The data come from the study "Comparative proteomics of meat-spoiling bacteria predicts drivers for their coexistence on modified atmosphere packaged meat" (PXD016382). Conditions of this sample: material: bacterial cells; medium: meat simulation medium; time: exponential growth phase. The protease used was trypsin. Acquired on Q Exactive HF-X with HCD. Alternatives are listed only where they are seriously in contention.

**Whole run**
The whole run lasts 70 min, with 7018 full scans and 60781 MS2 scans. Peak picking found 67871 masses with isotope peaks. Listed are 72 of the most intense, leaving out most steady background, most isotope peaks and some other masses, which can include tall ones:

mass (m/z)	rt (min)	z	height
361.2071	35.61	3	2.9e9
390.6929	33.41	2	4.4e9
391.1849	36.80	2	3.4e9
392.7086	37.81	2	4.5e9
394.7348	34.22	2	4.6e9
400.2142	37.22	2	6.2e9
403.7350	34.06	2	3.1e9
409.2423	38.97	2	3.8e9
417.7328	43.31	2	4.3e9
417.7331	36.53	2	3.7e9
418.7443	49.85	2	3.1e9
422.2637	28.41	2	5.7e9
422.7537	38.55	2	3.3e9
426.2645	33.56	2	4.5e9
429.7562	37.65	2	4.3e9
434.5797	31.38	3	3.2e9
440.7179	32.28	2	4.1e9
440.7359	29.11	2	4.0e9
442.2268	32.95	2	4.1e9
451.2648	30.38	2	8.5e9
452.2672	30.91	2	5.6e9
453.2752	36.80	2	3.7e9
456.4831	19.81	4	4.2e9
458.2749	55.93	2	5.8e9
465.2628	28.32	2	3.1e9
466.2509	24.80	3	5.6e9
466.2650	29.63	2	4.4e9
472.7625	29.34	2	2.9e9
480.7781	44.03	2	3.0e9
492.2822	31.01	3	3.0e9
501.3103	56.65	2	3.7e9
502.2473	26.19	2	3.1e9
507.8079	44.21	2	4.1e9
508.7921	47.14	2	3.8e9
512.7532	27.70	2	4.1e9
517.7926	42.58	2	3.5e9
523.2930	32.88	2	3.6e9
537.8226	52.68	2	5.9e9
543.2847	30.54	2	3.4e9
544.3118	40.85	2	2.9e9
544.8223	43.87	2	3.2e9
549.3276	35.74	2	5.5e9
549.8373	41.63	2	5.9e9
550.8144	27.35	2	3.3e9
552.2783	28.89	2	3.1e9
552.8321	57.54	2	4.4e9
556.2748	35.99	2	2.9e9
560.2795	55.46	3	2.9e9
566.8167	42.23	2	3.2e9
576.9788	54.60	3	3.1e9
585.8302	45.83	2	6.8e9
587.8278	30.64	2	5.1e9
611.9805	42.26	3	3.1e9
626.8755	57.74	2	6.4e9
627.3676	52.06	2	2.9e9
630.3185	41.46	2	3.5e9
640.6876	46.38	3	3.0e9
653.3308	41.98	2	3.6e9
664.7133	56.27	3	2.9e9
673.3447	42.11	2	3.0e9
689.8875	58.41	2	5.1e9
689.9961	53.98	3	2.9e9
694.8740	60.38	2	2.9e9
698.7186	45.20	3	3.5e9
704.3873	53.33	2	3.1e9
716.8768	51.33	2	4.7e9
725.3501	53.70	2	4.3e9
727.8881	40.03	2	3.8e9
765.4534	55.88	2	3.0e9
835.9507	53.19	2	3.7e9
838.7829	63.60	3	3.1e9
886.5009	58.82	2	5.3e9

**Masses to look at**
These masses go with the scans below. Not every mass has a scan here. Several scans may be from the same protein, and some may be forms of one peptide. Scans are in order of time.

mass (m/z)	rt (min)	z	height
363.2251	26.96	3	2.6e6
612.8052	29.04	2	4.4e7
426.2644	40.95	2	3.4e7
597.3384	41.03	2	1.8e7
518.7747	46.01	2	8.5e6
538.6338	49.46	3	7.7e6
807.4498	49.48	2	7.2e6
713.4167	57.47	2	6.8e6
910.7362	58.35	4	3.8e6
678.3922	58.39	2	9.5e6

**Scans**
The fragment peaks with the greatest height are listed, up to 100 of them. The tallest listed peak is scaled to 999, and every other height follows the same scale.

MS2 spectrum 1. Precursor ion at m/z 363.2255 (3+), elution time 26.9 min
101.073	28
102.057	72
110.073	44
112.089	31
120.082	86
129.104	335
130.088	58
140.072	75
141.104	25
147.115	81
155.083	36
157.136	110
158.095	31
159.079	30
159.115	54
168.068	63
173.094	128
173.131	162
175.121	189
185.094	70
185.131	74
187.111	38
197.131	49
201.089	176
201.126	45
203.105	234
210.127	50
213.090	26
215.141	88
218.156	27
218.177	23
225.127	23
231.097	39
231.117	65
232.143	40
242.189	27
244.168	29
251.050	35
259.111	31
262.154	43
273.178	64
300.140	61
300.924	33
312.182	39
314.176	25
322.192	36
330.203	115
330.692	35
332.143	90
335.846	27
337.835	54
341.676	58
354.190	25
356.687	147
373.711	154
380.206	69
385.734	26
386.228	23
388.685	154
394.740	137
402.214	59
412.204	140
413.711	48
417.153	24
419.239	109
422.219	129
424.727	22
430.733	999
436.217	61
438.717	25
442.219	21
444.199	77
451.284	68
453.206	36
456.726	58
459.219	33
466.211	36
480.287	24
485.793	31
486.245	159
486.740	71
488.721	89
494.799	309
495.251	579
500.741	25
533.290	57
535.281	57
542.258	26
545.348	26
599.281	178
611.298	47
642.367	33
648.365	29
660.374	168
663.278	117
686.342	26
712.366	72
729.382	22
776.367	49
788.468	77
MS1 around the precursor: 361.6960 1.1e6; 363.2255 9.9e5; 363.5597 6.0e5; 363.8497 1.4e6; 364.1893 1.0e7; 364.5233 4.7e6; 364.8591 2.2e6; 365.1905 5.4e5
Peak assignments: y1+ (175.121); y2+ (232.143); y5+ (545.348); y5++ (273.178); y6++ (330.203); b2+ (203.105); y1-NH3+ (158.095); y6-NH3+ (642.367); b2-H2O+ (185.094); R-NH3 immonium (112.089)
Likeliest peptide: TTLINLISGR (confidence 30%)
Looks chimeric with: IAELGM[+15.9949]M[+15.9949]HR (3+), giving b2+ (185.131); y2+ (312.182); b3+ (314.176); y3+ (459.219); y5+ (663.278); y6+ (776.367)

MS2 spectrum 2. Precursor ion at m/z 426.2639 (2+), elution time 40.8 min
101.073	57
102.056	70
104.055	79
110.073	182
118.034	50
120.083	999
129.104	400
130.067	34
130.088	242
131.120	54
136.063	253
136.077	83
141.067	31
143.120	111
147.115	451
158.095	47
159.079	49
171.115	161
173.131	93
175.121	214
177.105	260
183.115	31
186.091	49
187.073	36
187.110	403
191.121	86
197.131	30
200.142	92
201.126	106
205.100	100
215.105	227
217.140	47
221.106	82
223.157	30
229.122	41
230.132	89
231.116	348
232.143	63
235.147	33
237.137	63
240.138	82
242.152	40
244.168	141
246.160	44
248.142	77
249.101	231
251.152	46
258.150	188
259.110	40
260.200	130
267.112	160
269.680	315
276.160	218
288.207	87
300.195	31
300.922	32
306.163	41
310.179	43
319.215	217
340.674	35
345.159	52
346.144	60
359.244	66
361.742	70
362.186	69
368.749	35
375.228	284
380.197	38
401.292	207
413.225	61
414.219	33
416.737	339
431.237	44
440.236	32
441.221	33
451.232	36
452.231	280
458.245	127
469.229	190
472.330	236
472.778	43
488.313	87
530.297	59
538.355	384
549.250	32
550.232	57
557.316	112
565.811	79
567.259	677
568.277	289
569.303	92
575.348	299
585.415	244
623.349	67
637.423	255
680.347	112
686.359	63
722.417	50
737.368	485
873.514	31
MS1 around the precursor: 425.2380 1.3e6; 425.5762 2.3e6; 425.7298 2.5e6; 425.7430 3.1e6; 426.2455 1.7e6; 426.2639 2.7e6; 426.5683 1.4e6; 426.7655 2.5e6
Peak assignments: y1+ (175.121); y2+ (288.207); y3+ (401.292); y4+ (538.355); y4++ (269.680); y5+ (637.423); y5++ (319.215); y6++ (368.749); b2+ (215.105); b4+ (451.232); y1-NH3+ (158.095); a2+ (187.110); H immonium (110.073)
Likeliest peptide: DVVHLIR (confidence 99%)

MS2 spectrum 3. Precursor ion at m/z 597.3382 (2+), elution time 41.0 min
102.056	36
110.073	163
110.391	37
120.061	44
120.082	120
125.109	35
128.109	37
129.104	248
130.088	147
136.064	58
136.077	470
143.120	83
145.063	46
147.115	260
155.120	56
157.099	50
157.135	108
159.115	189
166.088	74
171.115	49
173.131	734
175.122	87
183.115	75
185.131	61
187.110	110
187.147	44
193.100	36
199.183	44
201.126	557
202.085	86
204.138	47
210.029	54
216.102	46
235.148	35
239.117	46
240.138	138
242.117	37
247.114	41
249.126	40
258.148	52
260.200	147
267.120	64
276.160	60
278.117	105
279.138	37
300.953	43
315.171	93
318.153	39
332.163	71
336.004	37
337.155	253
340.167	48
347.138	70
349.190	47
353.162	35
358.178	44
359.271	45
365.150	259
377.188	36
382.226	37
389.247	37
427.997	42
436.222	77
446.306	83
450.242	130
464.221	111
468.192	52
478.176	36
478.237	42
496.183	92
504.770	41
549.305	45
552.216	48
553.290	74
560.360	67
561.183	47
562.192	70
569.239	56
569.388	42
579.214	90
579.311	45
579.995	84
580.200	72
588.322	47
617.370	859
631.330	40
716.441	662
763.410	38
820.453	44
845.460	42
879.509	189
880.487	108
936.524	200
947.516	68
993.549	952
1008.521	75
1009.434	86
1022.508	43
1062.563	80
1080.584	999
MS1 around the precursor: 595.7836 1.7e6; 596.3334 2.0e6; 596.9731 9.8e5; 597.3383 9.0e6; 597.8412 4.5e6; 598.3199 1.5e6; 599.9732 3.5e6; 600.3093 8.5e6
Peak assignments: y1+ (147.115); y2+ (260.200); y3+ (359.271); y4+ (446.306); y6+ (617.370); y7+ (716.441); y8+ (879.509); y9+ (936.524); y10+ (993.549); y11+ (1080.584); b2+ (201.126); b3+ (258.148); b4+ (315.171); b5+ (478.237); y1-H2O+ (129.104); y1-NH3+ (130.088); y11-H2O+ (1062.563); b2-H2O+ (183.115); b3-H2O+ (240.138); a2+ (173.131); a5+ (450.242); SG internal (145.063); VG internal (157.099); SV-CO internal (159.115); SV internal (187.110); NS internal (202.085); GGY internal (278.117); VGNS internal (358.178); SGGY internal (365.150); GGYV internal (377.188); Y immonium (136.077)
Likeliest peptide: ISGGYVGNSVLK (confidence 99%)

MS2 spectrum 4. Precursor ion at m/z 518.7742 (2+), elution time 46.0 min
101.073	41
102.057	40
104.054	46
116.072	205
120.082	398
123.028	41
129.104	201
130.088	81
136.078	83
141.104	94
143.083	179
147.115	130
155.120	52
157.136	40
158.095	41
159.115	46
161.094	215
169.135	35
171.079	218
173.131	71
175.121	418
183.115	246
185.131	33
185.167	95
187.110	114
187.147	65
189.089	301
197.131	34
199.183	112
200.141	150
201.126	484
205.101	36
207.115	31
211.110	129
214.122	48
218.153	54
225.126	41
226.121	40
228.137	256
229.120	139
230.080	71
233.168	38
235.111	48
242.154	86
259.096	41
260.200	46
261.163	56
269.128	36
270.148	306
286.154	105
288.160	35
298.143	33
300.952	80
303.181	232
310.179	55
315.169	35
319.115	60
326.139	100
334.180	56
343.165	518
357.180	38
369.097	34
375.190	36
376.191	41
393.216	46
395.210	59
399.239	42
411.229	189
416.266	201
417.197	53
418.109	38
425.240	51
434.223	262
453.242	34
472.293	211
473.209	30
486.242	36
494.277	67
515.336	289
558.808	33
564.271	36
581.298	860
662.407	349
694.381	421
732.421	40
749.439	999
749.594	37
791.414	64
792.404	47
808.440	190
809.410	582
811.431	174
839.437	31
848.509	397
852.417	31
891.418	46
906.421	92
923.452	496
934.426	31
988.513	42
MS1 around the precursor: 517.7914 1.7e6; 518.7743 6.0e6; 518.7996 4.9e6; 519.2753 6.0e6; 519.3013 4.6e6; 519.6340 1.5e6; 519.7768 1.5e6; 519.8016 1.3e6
Peak assignments: y1+ (175.121); y2+ (303.181); y3+ (434.223); y4+ (581.298); y5+ (694.381); y6+ (809.410); y7+ (923.452); b2+ (228.137); b3+ (343.165); y1-NH3+ (158.095); y2-NH3+ (286.154); y3-NH3+ (417.197); y4-NH3+ (564.271); y7-NH3+ (906.421); b2-NH3+ (211.110); b3-NH3+ (326.139); a2+ (200.141); a3+ (315.169); DLF internal (376.191); Q immonium (101.073); M immonium (104.054); F immonium (120.082)
Likeliest peptide: INDLFMQR (confidence 99%)
Looks chimeric with: STVSFVLQR (2+), giving b2+ (189.089); b3+ (288.160); b4+ (375.190); y3+ (416.266); y4+ (515.336); y5+ (662.407); y6+ (749.439); y7+ (848.509)

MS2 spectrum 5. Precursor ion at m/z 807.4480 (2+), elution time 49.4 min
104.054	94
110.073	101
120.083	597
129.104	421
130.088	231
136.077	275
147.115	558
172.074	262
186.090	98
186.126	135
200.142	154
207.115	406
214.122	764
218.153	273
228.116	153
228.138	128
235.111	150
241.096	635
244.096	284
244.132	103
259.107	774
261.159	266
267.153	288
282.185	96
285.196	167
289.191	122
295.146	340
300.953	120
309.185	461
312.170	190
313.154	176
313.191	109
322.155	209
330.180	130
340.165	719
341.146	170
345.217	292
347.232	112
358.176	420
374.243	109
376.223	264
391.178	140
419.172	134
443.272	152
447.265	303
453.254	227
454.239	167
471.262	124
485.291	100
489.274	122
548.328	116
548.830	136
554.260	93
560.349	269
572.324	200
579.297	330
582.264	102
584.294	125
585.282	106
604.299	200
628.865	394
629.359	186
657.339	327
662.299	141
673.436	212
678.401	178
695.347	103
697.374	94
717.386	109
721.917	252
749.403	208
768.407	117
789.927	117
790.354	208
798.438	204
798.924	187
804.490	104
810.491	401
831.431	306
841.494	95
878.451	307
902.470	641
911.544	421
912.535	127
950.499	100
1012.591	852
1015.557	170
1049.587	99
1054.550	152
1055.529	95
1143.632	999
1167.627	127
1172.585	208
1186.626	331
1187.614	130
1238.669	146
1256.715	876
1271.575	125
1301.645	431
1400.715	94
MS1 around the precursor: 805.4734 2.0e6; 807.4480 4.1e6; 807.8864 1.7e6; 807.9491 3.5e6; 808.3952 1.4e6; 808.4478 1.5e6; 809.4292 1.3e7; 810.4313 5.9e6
Peak assignments: y1+ (147.115); y2+ (218.153); y3+ (289.191); y4+ (376.223); y5+ (447.265); y6+ (560.349); y7+ (673.436); y8+ (810.491); y9+ (911.544); y10+ (1012.591); y11+ (1143.632); y11++ (572.324); y12+ (1256.715); y12++ (628.865); y13++ (678.401); y14++ (721.917); b2+ (172.074); b3+ (259.107); b4+ (358.176); b5+ (471.262); b10+ (1054.550); b11+ (1167.627); b12+ (1238.669); y1-H2O+ (129.104); y1-NH3+ (130.088); y2-H2O+ (200.142); b3-H2O+ (241.096); b4-H2O+ (340.165); b4-NH3+ (341.146); b5-H2O+ (453.254); b5-NH3+ (454.239); b6-H2O+ (584.294); b6-NH3+ (585.282); a4+ (330.180); precursor-H2O++ (798.438); precursor-NH3++ (798.924); M immonium (104.054); H immonium (110.073)
Likeliest peptide: GNSVLMTTHLLASAAK (confidence 99%)

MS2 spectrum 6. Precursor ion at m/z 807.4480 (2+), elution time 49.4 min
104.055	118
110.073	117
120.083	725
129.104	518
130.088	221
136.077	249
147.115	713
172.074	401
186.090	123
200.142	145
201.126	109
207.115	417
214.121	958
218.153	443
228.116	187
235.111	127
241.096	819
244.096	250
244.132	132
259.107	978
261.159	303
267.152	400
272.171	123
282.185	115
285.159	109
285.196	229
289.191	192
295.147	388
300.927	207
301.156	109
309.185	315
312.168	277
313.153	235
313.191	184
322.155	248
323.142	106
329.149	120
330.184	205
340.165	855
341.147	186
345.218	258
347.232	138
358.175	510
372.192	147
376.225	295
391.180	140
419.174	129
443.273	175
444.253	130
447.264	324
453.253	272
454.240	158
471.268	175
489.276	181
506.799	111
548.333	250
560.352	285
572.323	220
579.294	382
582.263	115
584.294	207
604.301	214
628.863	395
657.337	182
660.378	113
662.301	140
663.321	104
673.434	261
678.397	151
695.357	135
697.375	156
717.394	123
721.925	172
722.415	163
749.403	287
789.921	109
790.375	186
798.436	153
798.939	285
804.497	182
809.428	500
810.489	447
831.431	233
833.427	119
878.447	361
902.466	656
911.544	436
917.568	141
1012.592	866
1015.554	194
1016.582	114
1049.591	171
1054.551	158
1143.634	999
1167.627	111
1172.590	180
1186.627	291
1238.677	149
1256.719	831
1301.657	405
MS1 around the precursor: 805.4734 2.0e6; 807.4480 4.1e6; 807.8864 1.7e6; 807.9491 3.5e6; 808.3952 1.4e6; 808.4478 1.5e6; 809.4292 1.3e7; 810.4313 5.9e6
Same precursor as scan 5 and at about the same time. The peaks in common include scan 5's y8+, y9+, y10+, y11+, y11++, y12+, y12++ and y13++.
Peak assignments: y1+ (147.115); y2+ (218.153); y3+ (289.191); y4+ (376.225); y5+ (447.264); y6+ (560.352); y7+ (673.434); y8+ (810.489); y9+ (911.544); y10+ (1012.592); y10++ (506.799); y11+ (1143.634); y11++ (572.323); y12+ (1256.719); y12++ (628.863); y13++ (678.397); b2+ (172.074); b3+ (259.107); b4+ (358.175); b10+ (1054.551); b11+ (1167.627); b12+ (1238.677); y1-H2O+ (129.104); y1-NH3+ (130.088); y2-H2O+ (200.142); y2-NH3+ (201.126); b3-H2O+ (241.096); b4-H2O+ (340.165); b4-NH3+ (341.147); b5-H2O+ (453.253); b5-NH3+ (454.240); b6-H2O+ (584.294); a4+ (330.184); precursor-H2O++ (798.436); precursor-NH3++ (798.939); NSV internal (301.156); M immonium (104.055); H immonium (110.073)
Likeliest peptide: GNSVLMTTHLLASAAK (confidence 99%)

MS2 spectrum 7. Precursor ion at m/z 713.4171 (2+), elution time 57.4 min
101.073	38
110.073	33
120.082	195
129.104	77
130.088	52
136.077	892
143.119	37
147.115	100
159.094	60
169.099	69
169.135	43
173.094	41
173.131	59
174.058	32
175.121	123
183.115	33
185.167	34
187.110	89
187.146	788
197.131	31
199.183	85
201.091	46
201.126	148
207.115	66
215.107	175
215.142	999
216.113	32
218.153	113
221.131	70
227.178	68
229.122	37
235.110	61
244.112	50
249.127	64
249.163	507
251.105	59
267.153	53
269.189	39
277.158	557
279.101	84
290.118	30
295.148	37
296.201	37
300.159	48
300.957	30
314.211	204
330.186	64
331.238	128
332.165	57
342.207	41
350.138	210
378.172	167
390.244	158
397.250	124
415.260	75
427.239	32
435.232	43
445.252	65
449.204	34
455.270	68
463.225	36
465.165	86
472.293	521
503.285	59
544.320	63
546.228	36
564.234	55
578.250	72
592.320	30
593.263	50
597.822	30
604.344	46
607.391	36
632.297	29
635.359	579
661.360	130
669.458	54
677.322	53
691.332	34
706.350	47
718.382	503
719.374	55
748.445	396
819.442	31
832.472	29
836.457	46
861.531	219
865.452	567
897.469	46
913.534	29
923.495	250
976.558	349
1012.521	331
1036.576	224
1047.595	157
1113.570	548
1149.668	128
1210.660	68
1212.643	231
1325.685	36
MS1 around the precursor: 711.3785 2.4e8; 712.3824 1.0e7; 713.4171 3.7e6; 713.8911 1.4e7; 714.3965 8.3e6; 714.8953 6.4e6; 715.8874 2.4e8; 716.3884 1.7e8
Peak assignments: y1+ (147.115); y2+ (218.153); y3+ (331.238); y5+ (607.391); y7+ (836.457); y8+ (923.495); y9+ (1036.576); y10+ (1149.668); b2+ (277.158); b3+ (390.244); b7+ (819.442); y1-H2O+ (129.104); y1-NH3+ (130.088); y2-NH3+ (201.126); y3-NH3+ (314.211); a2+ (249.163); Y immonium (136.077)
Likeliest peptide: LYLLSNDYLIAK (confidence 90%)
Looks chimeric with: TLVTFFGGTGDLAK (2+), giving b2+ (215.142); b4+ (415.260); y5+ (503.285); y7+ (661.360); y8+ (718.382); y9+ (865.452); y10+ (1012.521); y11+ (1113.570); y12+ (1212.643)

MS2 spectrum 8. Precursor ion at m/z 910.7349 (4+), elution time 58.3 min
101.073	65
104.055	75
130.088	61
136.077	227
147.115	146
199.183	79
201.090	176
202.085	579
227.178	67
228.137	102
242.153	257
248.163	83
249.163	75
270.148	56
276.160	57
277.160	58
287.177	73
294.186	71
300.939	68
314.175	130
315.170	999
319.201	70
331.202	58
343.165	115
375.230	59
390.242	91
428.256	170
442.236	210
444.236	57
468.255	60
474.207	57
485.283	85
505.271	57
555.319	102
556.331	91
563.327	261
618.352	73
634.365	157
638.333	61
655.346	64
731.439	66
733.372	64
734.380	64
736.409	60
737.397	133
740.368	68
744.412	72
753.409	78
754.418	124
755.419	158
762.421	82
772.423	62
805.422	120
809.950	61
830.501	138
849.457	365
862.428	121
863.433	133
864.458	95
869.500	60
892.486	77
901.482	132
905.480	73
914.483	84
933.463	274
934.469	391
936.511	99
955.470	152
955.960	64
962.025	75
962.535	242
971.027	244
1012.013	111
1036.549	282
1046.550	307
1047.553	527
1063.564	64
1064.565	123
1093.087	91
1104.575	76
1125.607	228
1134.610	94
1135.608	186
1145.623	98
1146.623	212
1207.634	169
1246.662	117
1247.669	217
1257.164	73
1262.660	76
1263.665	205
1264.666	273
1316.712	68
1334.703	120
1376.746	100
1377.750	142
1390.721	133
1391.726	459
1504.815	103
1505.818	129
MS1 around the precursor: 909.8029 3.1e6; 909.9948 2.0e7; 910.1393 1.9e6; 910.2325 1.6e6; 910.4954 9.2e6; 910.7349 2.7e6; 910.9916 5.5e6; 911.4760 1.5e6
Peak assignments: y1+ (147.115); y2+ (294.186); y5+ (563.327); y6+ (634.365); y7+ (762.421); y8+ (849.457); y9+ (962.535); y10+ (1125.607); b12+ (1316.712); b17++ (914.483); b18++ (971.027); b19++ (1036.549); b20++ (1093.087); b22++ (1207.634); b22+++ (805.422); b23++ (1257.164); y1-NH3+ (130.088); y2-NH3+ (277.160); y7-H2O+ (744.412); y20-NH3++ (1104.575); b17-H2O++ (905.480); b18-H2O++ (962.025); APT internal (270.148); LND internal (343.165); LNDV internal (442.236); MLND internal (474.207); Q immonium (101.073); M immonium (104.055); Y immonium (136.077)
Likeliest peptide: STTINHIIGELHPQQGTIMLNDVYLSQAPTAFK picked at isotope +2 (confidence 90%)

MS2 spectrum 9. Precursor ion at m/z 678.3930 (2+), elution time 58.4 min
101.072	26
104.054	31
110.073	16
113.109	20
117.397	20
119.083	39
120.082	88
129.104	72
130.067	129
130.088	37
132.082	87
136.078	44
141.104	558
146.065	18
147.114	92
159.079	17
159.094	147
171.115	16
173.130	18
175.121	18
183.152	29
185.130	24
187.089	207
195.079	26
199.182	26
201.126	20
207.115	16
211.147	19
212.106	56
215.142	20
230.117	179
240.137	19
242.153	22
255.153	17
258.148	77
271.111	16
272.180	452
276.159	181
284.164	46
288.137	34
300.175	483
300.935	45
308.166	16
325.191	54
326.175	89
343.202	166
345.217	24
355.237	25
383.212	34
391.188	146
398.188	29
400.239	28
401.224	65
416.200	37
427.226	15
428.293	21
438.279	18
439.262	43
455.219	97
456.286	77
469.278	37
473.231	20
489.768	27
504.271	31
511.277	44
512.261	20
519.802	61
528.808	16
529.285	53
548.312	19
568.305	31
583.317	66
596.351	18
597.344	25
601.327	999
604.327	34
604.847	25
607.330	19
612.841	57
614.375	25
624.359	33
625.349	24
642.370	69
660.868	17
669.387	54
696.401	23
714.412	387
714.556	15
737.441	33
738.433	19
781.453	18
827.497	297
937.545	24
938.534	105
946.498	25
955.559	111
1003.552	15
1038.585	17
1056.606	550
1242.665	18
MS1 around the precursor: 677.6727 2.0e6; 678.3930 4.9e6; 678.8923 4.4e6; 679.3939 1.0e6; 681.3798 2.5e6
Peak assignments: y1+ (147.114); y2+ (276.159); y3+ (391.188); y4+ (504.271); y5+ (601.327); y6+ (714.412); y7+ (827.497); y8+ (955.559); y9+ (1056.606); y9++ (528.808); b2+ (300.175); b3+ (401.224); b4+ (529.285); b5+ (642.370); y1-H2O+ (129.104); y1-NH3+ (130.088); y2-H2O+ (258.148); y5-H2O+ (583.317); y6-H2O+ (696.401); y8-H2O+ (937.545); y8-NH3+ (938.534); y8-H2O++ (469.278); y9-H2O++ (519.802); y10-H2O++ (612.841); b3-H2O+ (383.212); b4-H2O+ (511.277); b4-NH3+ (512.261); b5-H2O+ (624.359); b6-H2O+ (737.441); b6-NH3+ (738.433); a2+ (272.180); a5+ (614.375); precursor-H2O++ (669.387); LP-CO internal (183.152); LP internal (211.147); TQ-H2O internal (212.106); TQ internal (230.117); QL internal (242.153); WT internal (288.137); TQL-H2O internal (325.191); PID internal (326.175); TQL internal (343.202); QLL internal (355.237); WTQ-H2O internal (398.188); WTQ internal (416.200); LPID internal (439.262); PIDE internal (455.219); TQLL internal (456.286); Q immonium (101.072); W immonium (159.094)
Likeliest peptide: LWTQLLPIDEK (confidence 99%)

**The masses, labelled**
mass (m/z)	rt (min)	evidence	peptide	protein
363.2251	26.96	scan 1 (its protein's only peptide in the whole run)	TTLINLISGR (only a guess)	ABC-F family ATP-binding cassette domain-containing protein (A0AB35FYU4), if the peptide is right (rests on one peptide)
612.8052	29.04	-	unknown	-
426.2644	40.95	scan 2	DVVHLIR	ABC transporter ATP-binding protein (A0ABS7V3I1)
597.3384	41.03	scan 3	ISGGYVGNSVLK	ABC transporter ATP-binding protein (A0ABS7V3I1)
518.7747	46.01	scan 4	INDLFMQR	ABC transporter permease (A0AB35FXC7)
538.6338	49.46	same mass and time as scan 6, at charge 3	GNSVLMTTHLLASAAK	ABC transporter ATP-binding protein (A0ABS7V3I1)
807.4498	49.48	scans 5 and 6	GNSVLMTTHLLASAAK	ABC transporter ATP-binding protein (A0ABS7V3I1)
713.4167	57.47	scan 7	LYLLSNDYLIAK	ABC transporter permease (A0AB35FXC7)
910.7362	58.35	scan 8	STTINHIIGELHPQQGTIMLNDVYLSQAPTAFK picked at isotope +2	ABC transporter ATP-binding protein (A0ABS7V3I1)
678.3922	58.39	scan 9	LWTQLLPIDEK	ABC transporter permease (A0AB35FXC7)

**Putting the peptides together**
- Scans 2, 3, 5, 6 and 8: 4 peptides of ABC transporter ATP-binding protein (KIJ07_04475, A0ABS7V3I1). These scans cover residues 8-19, 42-74, 171-177 and 183-198 of its 246 residues.
- Scans 4, 7 and 9: 3 peptides of ABC transporter permease (KII88_00755, A0AB35FXC7). These scans cover residues 3-10, 90-101 and 352-362 of its 419 residues.